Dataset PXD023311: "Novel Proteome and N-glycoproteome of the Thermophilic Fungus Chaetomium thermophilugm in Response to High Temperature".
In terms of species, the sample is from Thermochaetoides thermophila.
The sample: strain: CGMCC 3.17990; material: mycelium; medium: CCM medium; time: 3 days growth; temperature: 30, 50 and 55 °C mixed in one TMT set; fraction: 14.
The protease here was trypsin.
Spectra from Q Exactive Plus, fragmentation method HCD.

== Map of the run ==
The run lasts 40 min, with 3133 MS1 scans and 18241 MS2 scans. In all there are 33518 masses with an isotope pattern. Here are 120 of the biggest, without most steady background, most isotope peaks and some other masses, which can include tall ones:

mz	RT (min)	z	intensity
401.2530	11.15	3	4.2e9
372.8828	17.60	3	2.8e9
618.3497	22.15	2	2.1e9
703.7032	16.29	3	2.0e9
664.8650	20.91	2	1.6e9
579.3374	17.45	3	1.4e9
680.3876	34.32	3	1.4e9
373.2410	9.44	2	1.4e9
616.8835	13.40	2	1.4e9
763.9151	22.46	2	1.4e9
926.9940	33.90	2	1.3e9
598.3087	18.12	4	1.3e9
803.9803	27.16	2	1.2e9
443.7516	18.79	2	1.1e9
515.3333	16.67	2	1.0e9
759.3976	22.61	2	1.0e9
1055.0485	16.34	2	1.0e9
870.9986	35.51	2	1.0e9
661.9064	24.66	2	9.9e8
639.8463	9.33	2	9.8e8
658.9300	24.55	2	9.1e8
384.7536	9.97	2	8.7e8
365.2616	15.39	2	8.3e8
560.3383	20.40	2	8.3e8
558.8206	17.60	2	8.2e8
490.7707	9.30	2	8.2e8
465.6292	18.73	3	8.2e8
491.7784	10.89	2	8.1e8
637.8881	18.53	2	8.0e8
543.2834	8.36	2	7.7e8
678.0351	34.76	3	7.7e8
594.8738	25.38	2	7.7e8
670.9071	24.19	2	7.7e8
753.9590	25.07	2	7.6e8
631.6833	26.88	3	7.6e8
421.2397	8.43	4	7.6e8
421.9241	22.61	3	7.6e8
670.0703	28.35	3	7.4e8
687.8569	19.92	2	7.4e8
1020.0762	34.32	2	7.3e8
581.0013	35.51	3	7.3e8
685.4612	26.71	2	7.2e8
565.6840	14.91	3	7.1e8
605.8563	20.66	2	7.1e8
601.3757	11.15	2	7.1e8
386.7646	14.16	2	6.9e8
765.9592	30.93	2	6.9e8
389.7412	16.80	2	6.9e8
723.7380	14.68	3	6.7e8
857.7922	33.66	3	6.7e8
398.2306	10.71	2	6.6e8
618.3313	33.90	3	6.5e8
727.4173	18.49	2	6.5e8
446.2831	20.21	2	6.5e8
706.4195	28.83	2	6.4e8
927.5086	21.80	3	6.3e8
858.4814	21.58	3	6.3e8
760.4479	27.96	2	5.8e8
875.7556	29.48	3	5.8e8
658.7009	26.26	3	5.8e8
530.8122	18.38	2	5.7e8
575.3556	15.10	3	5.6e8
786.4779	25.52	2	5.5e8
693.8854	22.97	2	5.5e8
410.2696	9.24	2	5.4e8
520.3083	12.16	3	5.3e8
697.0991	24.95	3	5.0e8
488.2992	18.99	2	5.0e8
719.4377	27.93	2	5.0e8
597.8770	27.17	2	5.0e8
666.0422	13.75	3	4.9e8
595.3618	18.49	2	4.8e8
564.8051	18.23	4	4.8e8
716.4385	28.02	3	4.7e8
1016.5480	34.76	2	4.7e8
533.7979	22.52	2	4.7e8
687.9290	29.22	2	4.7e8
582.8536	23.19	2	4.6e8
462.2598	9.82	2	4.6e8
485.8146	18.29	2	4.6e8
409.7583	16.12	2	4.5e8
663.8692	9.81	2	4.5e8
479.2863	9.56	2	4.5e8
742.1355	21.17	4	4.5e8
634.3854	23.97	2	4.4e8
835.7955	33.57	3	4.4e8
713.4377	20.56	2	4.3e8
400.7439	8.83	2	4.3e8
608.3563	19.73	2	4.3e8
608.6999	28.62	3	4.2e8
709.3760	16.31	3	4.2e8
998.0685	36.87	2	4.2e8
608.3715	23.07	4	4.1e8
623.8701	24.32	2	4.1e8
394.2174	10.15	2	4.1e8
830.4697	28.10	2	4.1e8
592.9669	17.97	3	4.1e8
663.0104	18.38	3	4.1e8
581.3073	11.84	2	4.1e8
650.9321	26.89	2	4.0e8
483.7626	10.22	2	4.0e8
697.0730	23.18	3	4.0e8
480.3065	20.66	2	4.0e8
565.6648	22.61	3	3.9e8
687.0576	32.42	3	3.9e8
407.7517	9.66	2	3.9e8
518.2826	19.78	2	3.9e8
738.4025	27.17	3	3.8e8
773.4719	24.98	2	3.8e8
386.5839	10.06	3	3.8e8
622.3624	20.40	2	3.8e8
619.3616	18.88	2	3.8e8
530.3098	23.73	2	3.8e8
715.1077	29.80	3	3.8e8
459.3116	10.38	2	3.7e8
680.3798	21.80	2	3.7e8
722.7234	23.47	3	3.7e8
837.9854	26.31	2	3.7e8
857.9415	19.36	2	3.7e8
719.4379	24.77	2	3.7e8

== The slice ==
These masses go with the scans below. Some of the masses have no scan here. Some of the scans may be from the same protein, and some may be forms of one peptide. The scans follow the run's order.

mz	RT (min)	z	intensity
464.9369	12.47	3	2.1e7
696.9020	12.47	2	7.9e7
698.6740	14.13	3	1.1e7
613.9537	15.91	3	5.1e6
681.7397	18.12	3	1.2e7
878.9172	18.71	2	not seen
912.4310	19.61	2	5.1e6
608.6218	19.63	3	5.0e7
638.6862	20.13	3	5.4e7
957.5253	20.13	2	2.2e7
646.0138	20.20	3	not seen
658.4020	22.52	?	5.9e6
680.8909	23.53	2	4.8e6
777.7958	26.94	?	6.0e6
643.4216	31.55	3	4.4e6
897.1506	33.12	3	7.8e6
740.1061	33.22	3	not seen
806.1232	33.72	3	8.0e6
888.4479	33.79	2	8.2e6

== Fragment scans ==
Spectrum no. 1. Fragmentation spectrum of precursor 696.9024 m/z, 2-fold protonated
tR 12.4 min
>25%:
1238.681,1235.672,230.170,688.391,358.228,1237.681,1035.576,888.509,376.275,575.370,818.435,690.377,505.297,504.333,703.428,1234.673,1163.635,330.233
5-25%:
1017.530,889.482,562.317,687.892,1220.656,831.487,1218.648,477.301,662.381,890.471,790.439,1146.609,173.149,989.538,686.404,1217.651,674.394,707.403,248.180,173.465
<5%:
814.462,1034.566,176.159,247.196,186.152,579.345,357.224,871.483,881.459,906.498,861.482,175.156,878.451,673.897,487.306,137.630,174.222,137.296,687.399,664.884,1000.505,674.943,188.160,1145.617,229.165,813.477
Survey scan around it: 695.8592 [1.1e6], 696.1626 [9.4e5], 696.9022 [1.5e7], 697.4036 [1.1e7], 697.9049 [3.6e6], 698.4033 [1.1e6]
Putative peptide: [TMT6plex]-QFGQQAQK[TMT6plex]
Assignment confidence: 99%
Alternatives: nothing close
From: Adenylate kinase (ADK1, G0RY15, Chaetomium thermophilum)
Peak identities:
230.170: whole tag
330.233: a1
358.228: b1
376.275: y1
477.301: a2
487.306: y2-NH3
504.333: y2
505.297: b2
562.317: b3
575.370: y3
662.381: a4
686.404: y4-NH3
687.892: parent-H2O 2+
688.391: parent-NH3 2+
690.377: b4
703.428: y4
790.439: a5
814.462: y5-NH3
818.435: b5
831.487: y5
871.483: y6-NH3
888.509: y6
989.538: a7
1000.505: b7-NH3
1017.530: b7
1035.576: y7

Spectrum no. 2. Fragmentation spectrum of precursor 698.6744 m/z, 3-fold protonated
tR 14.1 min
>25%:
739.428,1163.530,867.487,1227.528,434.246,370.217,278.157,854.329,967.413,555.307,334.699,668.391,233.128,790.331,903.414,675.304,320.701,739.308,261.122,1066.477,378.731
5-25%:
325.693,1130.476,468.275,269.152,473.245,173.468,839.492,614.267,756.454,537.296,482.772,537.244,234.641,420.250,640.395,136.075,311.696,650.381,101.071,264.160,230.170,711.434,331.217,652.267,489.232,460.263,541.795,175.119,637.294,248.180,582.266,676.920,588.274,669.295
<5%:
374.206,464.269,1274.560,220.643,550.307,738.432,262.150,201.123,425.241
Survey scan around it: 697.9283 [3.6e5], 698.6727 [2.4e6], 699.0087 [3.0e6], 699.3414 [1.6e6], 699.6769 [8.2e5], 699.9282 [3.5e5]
Putative peptide: [TMT6plex]-THSLAQPYLDSDM[Oxidation]QSR
Assignment confidence: 99%
Alternatives: nothing close
From: L-type lectin-like domain-containing protein (CTHT_0023750, G0S517, Chaetomium thermophilum)
Peak identities:
101.071: immonium Q
136.075: immonium Y
175.119: y1
201.123: int SL
230.170: whole tag
233.128: int PY-CO
234.641: b2 2+
261.122: int PY
262.150: y2
269.152: b3-H2O 2+
278.157: b3 2+
325.693: b4-H2O 2+
331.217: b1
334.699: b4 2+
370.217: b5 2+
374.206: int PYL
425.241: b6-H2O 2+
434.246: b6 2+
468.275: b2
473.245: y4-CH4SO
482.772: b7 2+
489.232: int PYLD
537.244: y4
537.296: b3-H2O
555.307: b3
582.266: y10-CH4SO 2+
588.274: y5-CH4SO
614.267: y10 2+
640.395: a4
650.381: b4-H2O
652.267: y5
668.391: b4
669.295: y11-H2O 2+
675.304: y6-CH4SO
711.434: a5
739.308: y6
739.428: b5
790.331: y7-CH4SO
839.492: a6
854.329: y7
867.487: b6
903.414: y8-CH4SO
967.413: y8
1066.477: y9-CH4SO
1130.476: y9
1163.530: y10-CH4SO
1227.528: y10

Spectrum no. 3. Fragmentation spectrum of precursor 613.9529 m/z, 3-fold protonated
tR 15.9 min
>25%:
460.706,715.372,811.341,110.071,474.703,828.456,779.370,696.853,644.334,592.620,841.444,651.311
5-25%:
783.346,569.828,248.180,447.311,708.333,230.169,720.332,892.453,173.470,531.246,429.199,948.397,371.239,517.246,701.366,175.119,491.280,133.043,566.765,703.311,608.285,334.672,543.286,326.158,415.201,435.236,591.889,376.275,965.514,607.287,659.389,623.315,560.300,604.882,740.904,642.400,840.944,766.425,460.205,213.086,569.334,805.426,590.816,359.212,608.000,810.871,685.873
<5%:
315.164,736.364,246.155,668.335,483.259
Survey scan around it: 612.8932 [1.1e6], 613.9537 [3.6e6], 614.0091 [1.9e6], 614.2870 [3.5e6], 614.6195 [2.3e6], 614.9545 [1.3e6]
Putative peptide: [TMT6plex]-FNC[Carbamidomethyl]C[Carbamidomethyl]HLATGDM[Oxidation]LR
Assignment confidence: 99%
Alternatives: nothing close
From: Adenylate kinase (ADK1, G0RY15, Chaetomium thermophilum)
Peak identities:
110.071: immonium H
133.043: immonium C(cam)
175.119: y1
230.169: whole tag
371.239: y3-CH4SO
435.236: y3
474.703: b5 2+
491.280: b2
531.246: b6 2+
543.286: y5-CH4SO
566.765: b7 2+
592.620: parent-CH4SO 3+
607.287: y5
623.315: a3
644.334: y6-CH4SO
651.311: b3
703.311: b10 2+
708.333: y6
715.372: y7-CH4SO
779.370: y7
783.346: a4
811.341: b4
828.456: y8-CH4SO
892.453: y8
948.397: b5
965.514: y9-CH4SO

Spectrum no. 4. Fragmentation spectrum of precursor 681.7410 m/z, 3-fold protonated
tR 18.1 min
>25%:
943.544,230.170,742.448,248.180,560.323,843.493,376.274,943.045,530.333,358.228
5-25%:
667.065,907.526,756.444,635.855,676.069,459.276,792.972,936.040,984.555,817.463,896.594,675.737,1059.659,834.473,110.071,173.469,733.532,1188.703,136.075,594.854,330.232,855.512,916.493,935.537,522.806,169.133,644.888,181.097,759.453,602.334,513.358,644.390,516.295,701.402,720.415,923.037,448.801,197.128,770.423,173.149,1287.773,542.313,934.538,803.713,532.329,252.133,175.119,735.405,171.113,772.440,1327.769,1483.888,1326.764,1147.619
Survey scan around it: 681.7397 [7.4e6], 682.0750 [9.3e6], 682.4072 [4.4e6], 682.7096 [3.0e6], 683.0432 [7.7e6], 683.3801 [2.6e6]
Putative peptide: [TMT6plex]-QTTPVVEYYK[TMT6plex]K[TMT6plex]
Assignment confidence: 99%
Alternatives: nothing close
From: Adenylate kinase (ADK1, G0RY15, Chaetomium thermophilum)
Peak identities:
136.075: immonium Y
169.133: int PV-CO
197.128: int PV
230.170: whole tag
330.232: a1
358.228: b1
376.274: y1
448.801: y3 2+
459.276: b2
530.333: y4 2+
532.329: a3
542.313: b3-H2O
560.323: b3
594.854: y5 2+
644.390: y6 2+
644.888: y6 2+ iso1
675.737: parent-H2O 3+
676.069: parent-NH3 3+
733.532: y2
742.448: y8 2+
756.444: b5
792.972: y9 2+
834.473: b10 2+
843.493: y10 2+
855.512: b6
896.594: y3
984.555: b7
1059.659: y4
1147.619: b8
1188.703: y5
1287.773: y6
1483.888: y8
Probably mixed in: [TMT6plex]-AATEVAQTDLPPTHPIR, charge 3, m/z 682.71; its peaks: y1 175.119, b4 602.334, b5 701.402, y6 720.415, b6 772.440, y7 817.463

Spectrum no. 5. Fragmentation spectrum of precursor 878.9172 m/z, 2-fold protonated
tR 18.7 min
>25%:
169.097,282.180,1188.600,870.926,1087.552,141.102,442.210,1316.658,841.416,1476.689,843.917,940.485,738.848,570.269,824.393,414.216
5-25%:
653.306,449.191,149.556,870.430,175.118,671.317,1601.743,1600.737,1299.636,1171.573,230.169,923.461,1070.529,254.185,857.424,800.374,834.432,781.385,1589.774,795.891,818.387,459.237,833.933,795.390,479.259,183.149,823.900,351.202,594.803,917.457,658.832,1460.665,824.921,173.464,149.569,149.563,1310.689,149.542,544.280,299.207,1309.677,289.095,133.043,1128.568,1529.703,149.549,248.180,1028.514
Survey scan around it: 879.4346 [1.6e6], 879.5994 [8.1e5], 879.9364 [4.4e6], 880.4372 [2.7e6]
Putative peptide: unidentified

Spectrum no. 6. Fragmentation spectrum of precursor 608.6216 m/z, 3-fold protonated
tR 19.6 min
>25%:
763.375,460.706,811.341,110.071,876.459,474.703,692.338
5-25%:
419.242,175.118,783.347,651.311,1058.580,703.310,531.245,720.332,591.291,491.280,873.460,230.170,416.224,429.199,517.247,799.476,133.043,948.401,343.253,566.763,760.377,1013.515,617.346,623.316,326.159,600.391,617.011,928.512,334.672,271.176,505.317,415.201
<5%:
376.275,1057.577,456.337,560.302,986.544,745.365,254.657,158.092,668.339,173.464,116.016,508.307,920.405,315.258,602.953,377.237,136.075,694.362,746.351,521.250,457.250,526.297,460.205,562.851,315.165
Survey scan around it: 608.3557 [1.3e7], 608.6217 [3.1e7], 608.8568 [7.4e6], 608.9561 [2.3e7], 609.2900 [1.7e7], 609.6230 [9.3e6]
Relative to scan 3, this peptide measures about 15.99 Da lighter. Recurring here: that scan's b3, b4, b5, b5 2+, b6 2+, b7 2+, b10 2+ and y1. Shifted by that mass: that scan's y3 to 419.242, y5 to 591.291, y6 to 692.338, y7 to 763.375, y8 to 876.459.
Putative peptide: [TMT6plex]-FNC[Carbamidomethyl]C[Carbamidomethyl]HLATGDMLR
Assignment confidence: 99%
Alternatives: nothing close
From: Adenylate kinase (ADK1, G0RY15, Chaetomium thermophilum)
Peak identities:
110.071: immonium H
133.043: immonium C(cam)
158.092: y1-NH3
175.118: y1
230.170: whole tag
271.176: y2-NH3
377.237: b1
419.242: y3
474.703: b5 2+
491.280: b2
517.247: y4-NH3
531.245: b6 2+
566.763: b7 2+
591.291: y5
623.316: a3
651.311: b3
692.338: y6
703.310: b10 2+
745.365: y7-H2O
746.351: y7-NH3
763.375: y7
783.347: a4
811.341: b4
876.459: y8
920.405: a5
948.401: b5
1013.515: y9
Probably mixed in: [TMT6plex]-LIGSPC[Carbamidomethyl]AIR, charge 2, m/z 608.36; its peaks: b2 456.337, b4 600.391, y7 760.377, y8 873.460, b7 928.512

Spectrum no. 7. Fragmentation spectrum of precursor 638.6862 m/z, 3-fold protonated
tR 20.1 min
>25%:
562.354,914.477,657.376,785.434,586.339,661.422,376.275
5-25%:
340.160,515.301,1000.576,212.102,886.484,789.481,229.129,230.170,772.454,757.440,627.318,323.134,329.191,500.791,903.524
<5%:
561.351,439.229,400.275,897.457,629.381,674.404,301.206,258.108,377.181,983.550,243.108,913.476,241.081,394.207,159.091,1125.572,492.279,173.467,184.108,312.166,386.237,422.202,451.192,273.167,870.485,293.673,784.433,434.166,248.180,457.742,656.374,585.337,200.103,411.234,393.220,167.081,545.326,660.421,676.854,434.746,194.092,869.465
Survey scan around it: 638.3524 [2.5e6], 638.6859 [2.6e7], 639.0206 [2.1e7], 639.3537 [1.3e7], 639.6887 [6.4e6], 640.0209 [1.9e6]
Putative peptide: [TMT6plex]-AVDAAQEPNQVWK[TMT6plex]
Assignment confidence: 99%
Alternatives: nothing close
From: Adenylate kinase (ADK1, G0RY15, Chaetomium thermophilum)
Peak identities:
159.091: immonium W
184.108: int PN-CO
200.103: int AQ
212.102: int PN
230.170: whole tag
243.108: int NQ
258.108: int QE
273.167: y2-NH3 2+
301.206: b1
340.160: int PNQ
376.275: y1
400.275: b2
439.229: int PNQV
492.279: y6-NH3 2+
500.791: y6 2+
515.301: b3
545.326: y2-NH3
562.354: y2
586.339: b4
629.381: a5
657.376: b5
661.422: y3
757.440: a6
772.454: y4-NH3
785.434: b6
789.481: y4
886.484: a7
897.457: b7-NH3
903.524: y5
914.477: b7
983.550: y6-NH3
1000.576: y6
1125.572: b9

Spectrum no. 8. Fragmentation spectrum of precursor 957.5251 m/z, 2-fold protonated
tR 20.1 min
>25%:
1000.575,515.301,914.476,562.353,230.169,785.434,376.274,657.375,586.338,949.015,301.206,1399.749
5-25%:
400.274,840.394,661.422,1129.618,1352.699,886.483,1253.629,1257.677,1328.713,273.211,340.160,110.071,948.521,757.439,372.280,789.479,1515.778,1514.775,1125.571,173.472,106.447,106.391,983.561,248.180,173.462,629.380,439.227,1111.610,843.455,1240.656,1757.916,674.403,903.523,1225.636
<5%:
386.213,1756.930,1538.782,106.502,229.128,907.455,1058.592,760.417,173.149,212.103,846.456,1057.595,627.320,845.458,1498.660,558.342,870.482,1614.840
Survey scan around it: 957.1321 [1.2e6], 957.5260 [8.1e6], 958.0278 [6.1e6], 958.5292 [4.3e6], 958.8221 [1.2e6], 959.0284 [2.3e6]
The same neutral mass as scan 7, in a different charge state and at about the same time. Recurring here: that scan's b7, b9, y1, y2, y3, y4, y5 and y6.
Putative peptide: [TMT6plex]-AVDAAQEPNQVWK[TMT6plex]
Assignment confidence: 99%
Alternatives: nothing close
From: Adenylate kinase (ADK1, G0RY15, Chaetomium thermophilum)
Peak identities:
212.103: int PN
230.169: whole tag
273.211: a1
301.206: b1
340.160: int PNQ
372.280: a2
376.274: y1
400.274: b2
439.227: int PNQV
515.301: b3
558.342: a4
562.353: y2
586.338: b4
629.380: a5
657.375: b5
661.422: y3
757.439: a6
785.434: b6
789.479: y4
886.483: a7
903.523: y5
914.476: b7
948.521: parent-H2O 2+
949.015: parent-NH3 2+
1000.575: y6
1111.610: y7-H2O
1125.571: b9
1129.618: y7
1225.636: a10
1240.656: y8-NH3
1253.629: b10
1257.677: y8
1328.713: y9
1352.699: b11
1399.749: y10
1514.775: y11
1515.778: y11 iso1
1538.782: b12

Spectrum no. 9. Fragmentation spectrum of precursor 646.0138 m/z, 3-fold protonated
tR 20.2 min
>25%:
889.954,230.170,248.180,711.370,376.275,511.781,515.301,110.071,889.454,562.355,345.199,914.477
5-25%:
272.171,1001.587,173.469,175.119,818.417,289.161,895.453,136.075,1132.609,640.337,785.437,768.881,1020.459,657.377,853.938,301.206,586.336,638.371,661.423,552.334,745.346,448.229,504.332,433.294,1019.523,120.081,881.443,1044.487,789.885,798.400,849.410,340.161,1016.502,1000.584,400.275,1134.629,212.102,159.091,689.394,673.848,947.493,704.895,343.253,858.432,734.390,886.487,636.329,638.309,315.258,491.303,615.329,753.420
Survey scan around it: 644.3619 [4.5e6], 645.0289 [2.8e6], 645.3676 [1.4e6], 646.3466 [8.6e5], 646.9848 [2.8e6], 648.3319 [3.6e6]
Compared with scan 7, this peptide measures about 21.98 Da heavier. Recurring here: scan 7's b3, b4, b5, b6, y1, y2, y3 and y6.
Putative peptide: [TMT6plex]-AVDAAQEPNQVWK[TMT6plex] plus a sodium ion in place of a proton (+21.982 Da), site not determined
Assignment confidence: 90%
Alternatives: nothing close
From: Adenylate kinase (ADK1, G0RY15, Chaetomium thermophilum)
Peak identities:
159.091: immonium W
230.170: whole tag
301.206: b1
340.161: int PNQ
376.275: y1
400.275: b2
515.301: b3
562.355: y2
586.336: b4
640.337: y8 2+
657.377: b5
661.423: y3
711.370: y10 2+
768.881: y11 2+
785.437: b6
818.417: y12 2+
886.487: y5-NH3
1000.584: y6

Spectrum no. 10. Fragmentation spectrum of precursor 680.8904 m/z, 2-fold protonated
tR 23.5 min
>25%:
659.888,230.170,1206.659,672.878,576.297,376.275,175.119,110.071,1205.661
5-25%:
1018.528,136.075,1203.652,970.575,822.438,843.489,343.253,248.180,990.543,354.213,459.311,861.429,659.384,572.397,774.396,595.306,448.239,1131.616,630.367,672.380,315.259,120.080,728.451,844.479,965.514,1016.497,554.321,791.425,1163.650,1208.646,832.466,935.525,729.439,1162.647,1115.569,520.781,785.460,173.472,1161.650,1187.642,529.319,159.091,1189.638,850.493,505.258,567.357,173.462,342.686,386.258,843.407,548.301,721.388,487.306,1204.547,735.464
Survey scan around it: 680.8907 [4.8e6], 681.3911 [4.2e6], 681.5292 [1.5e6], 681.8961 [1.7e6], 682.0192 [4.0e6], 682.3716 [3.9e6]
Putative peptide: [TMT6plex]-LGETVNFPVR
Assignment confidence: 90%
Alternatives: nothing close
From: UROS (Uroporphyrinogen-III cosynthetase)-like protein (CTHT_0048480, G0SB09, Chaetomium thermophilum)
Peak identities:
120.080: immonium F
175.119: y1
230.170: whole tag
315.259: a1
343.253: b1
354.213: y3-NH3
529.319: b3
630.367: b4
672.380: parent-NH3 2+
729.439: b5
832.466: y7
990.543: b7
1018.528: y9

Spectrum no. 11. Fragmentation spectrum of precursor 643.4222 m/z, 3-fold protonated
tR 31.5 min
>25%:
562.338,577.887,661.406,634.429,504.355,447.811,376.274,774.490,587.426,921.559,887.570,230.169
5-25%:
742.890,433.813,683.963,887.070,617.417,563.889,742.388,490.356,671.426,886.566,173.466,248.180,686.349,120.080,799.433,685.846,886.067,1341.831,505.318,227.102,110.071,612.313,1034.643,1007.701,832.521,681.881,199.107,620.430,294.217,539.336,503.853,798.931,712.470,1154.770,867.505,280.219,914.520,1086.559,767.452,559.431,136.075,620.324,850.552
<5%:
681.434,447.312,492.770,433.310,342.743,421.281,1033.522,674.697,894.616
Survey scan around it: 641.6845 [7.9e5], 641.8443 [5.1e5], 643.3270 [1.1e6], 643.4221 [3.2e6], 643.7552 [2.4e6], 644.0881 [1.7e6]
Putative peptide: [TMT6plex]-K[TMT6plex]PPLLFLVGEK[TMT6plex]
Assignment confidence: 99%
Alternatives: nothing close
From: UROS (Uroporphyrinogen-III cosynthetase)-like protein (CTHT_0048480, G0SB09, Chaetomium thermophilum)
Peak identities:
120.080: immonium F
230.169: whole tag
294.217: b1 2+
342.743: b2 2+
376.274: y1
421.281: int PPLL
447.811: b4 2+
504.355: b5 2+
505.318: y2
559.431: a1
562.338: y3
577.887: b6 2+
587.426: b1
634.429: b7 2+
661.406: y4
671.426: y10 2+
681.434: int PPLLFL
683.963: b8 2+
712.470: b9 2+
774.490: y5
894.616: b4
921.559: y6
1007.701: b5
1034.643: y7
1154.770: b6
1341.831: y10

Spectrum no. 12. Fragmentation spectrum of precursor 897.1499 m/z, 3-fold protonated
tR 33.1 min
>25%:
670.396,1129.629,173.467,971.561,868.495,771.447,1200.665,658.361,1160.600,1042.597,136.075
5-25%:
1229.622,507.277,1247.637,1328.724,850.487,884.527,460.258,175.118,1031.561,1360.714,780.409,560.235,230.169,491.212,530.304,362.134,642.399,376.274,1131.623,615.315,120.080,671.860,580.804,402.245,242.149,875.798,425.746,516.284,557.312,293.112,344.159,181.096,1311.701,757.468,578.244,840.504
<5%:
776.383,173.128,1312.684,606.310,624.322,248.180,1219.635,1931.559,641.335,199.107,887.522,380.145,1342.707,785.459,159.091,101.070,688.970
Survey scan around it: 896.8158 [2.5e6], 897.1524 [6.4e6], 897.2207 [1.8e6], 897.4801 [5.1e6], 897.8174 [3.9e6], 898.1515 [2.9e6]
Putative peptide: [TMT6plex]-TEPLPTYESLQASASILQQNLR via the M+1 peak
Assignment confidence: 99%
Alternatives: nothing close
From: Mediator of RNA polymerase II transcription subunit 8 (MED8, G0SCZ3, Chaetomium thermophilum)
Peak identities:
101.070: immonium Q
136.075: immonium Y
175.118: y1
181.096: int PT-H2O
199.107: int PT
230.169: whole tag
242.149: int LQ
293.112: int YE
362.134: int YES-H2O
380.145: int YES
402.245: y3
460.258: b2
491.212: int PTYE
530.304: y4
557.312: b3
578.244: int PTYES
641.335: y5-NH3
642.399: a4
658.361: y5
670.396: b4
771.447: y6
840.504: a6
850.487: b6-H2O
868.495: b6
884.527: y7
971.561: y8
1031.561: b7
1042.597: y9
1129.629: y10
1160.600: b8
1200.665: y11
1219.635: a9
1229.622: b9-H2O
1247.637: b9
1311.701: y12-NH3
1328.724: y12
1342.707: b10-H2O
1360.714: b10

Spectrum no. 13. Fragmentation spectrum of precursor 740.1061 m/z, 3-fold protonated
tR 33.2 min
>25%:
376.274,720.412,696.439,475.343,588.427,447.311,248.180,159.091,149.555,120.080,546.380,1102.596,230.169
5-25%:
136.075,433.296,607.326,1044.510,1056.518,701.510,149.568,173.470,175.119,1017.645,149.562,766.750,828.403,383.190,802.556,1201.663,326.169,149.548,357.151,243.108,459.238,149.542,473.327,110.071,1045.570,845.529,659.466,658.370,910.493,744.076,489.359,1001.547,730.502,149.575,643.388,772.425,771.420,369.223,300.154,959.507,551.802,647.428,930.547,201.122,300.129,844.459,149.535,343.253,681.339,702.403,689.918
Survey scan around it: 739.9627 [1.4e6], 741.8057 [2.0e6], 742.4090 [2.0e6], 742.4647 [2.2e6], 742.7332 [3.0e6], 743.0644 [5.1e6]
Putative peptide: [TMT6plex]-FETIPLDGVGGTTLLVK[TMT6plex]
Assignment confidence: 99%
Alternatives: nothing close
From: Alpha-1,6-mannosyltransferase-like protein (CTHT_0057910, G0SCP0, Chaetomium thermophilum)
Peak identities:
120.080: immonium F
230.169: whole tag
326.169: int PLD
376.274: y1
383.190: int PLDG
475.343: y2
588.427: y3
607.326: b3
701.510: y4
702.403: b4-H2O
720.412: b4
802.556: y5
930.547: b6
1017.645: y8
1045.570: b7
1102.596: b8
1201.663: b9

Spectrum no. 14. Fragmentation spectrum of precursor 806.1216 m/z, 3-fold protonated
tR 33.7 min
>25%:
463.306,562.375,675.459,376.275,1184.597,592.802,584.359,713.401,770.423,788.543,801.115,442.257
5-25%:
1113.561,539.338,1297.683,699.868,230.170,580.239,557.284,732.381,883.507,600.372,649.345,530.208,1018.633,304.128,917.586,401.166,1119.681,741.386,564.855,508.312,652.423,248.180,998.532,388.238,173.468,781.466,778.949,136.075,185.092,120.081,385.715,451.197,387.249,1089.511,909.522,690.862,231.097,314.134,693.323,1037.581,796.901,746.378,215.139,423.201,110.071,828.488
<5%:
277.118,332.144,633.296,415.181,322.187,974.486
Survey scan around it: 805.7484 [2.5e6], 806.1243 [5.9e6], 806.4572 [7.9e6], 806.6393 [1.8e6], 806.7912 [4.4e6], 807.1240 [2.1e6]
Putative peptide: [TMT6plex]-GTPVEGLDDALTTEILVSK[TMT6plex]
Assignment confidence: 99%
Alternatives: nothing close
From: Importin N-terminal domain-containing protein (CTHT_0022490, G0S4E1, Chaetomium thermophilum)
Peak identities:
215.139: int LT
230.170: whole tag
231.097: int TE
314.134: int TTE-H2O
332.144: int TTE
376.275: y1
388.238: b2
401.166: int GLDD
415.181: int EGLD
463.306: y2
562.375: y3
584.359: b4
675.459: y4
713.401: b5
770.423: b6
788.543: y5
883.507: b7
917.586: y6
998.532: b8
1018.633: y7
1113.561: b9
1119.681: y8
1184.597: b10
1297.683: b11

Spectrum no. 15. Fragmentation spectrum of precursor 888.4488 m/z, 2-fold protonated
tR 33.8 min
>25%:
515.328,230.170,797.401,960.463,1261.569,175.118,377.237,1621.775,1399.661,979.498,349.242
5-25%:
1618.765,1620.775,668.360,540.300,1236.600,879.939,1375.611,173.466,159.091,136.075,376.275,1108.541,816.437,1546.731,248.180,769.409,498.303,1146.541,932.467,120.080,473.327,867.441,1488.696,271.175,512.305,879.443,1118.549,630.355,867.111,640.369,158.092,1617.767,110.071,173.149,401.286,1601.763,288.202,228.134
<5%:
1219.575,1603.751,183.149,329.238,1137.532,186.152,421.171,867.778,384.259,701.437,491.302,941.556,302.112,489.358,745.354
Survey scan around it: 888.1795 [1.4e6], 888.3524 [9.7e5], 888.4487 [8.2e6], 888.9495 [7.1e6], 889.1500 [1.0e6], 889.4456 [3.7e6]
Putative peptide: [TMT6plex]-FYQEYWDNLLR
Assignment confidence: 99%
Alternatives: nothing close
From: Alpha-1,6-mannosyltransferase-like protein (CTHT_0057910, G0SCP0, Chaetomium thermophilum)
Peak identities:
120.080: immonium F
136.075: immonium Y
158.092: y1-NH3
159.091: immonium W
175.118: y1
228.134: int NL
230.170: whole tag
271.175: y2-NH3
288.202: y2
302.112: int WD
349.242: a1
377.237: b1
384.259: y3-NH3
401.286: y3
421.171: int YQE
498.303: y4-NH3
512.305: a2
515.328: y4
540.300: b2
630.355: y5
640.369: a3
668.360: b3
769.409: a4
797.401: b4
816.437: y6
879.443: parent-H2O 2+
879.939: parent-NH3 2+
932.467: a5
960.463: b5
979.498: y7
1108.541: y8
1118.549: a6
1146.541: b6
1219.575: y9-NH3
1236.600: y9
1261.569: b7
1375.611: b8
1399.661: y10
1488.696: b9

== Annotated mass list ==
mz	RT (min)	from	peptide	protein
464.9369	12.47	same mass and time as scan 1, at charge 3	[TMT6plex]-QFGQQAQK[TMT6plex]	ADK1
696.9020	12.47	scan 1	[TMT6plex]-QFGQQAQK[TMT6plex]	ADK1
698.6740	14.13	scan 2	[TMT6plex]-THSLAQPYLDSDM[Oxidation]QSR	L-type lectin-like domain-containing protein (G0S517)
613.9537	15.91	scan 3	[TMT6plex]-FNC[Carbamidomethyl]C[Carbamidomethyl]HLATGDM[Oxidation]LR	ADK1
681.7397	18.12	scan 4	[TMT6plex]-QTTPVVEYYK[TMT6plex]K[TMT6plex]	ADK1
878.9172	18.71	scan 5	no label	-
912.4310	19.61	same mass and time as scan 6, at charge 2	[TMT6plex]-FNC[Carbamidomethyl]C[Carbamidomethyl]HLATGDMLR	ADK1
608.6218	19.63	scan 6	[TMT6plex]-FNC[Carbamidomethyl]C[Carbamidomethyl]HLATGDMLR	ADK1
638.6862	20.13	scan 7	[TMT6plex]-AVDAAQEPNQVWK[TMT6plex]	ADK1
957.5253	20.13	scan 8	[TMT6plex]-AVDAAQEPNQVWK[TMT6plex]	ADK1
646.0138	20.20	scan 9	[TMT6plex]-AVDAAQEPNQVWK[TMT6plex] plus a sodium ion in place of a proton (+21.982 Da), site not determined	ADK1
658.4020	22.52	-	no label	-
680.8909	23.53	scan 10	[TMT6plex]-LGETVNFPVR	UROS (Uroporphyrinogen-III cosynthetase)-like protein (G0SB09)
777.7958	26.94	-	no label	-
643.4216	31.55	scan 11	[TMT6plex]-K[TMT6plex]PPLLFLVGEK[TMT6plex]	UROS (Uroporphyrinogen-III cosynthetase)-like protein (G0SB09)
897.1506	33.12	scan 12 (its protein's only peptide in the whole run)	[TMT6plex]-TEPLPTYESLQASASILQQNLR via the M+1 peak	MED8 (rests on one peptide)
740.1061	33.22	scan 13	[TMT6plex]-FETIPLDGVGGTTLLVK[TMT6plex]	Alpha-1,6-mannosyltransferase-like protein (G0SCP0)
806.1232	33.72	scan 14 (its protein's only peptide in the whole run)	[TMT6plex]-GTPVEGLDDALTTEILVSK[TMT6plex]	Importin N-terminal domain-containing protein (G0S4E1) (rests on one peptide)
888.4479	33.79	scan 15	[TMT6plex]-FYQEYWDNLLR	Alpha-1,6-mannosyltransferase-like protein (G0SCP0)

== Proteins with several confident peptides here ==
- Scans 1, 3, 4, 6, 7, 8 and 9: 4 peptides of Adenylate kinase (ADK1, G0RY15, Chaetomium thermophilum). These scans cover residues 29-36, 67-79, 222-232 and 238-250 of its 274 residues.
- Scans 10 and 11: 2 peptides of UROS (Uroporphyrinogen-III cosynthetase)-like protein (CTHT_0048480, G0SB09, Chaetomium thermophilum). These scans cover residues 172-182 and 221-230 of its 322 residues.
- Scans 13 and 15: 2 peptides of Alpha-1,6-mannosyltransferase-like protein (CTHT_0057910, G0SCP0, Chaetomium thermophilum). These scans cover residues 104-114 and 308-324 of its 375 residues.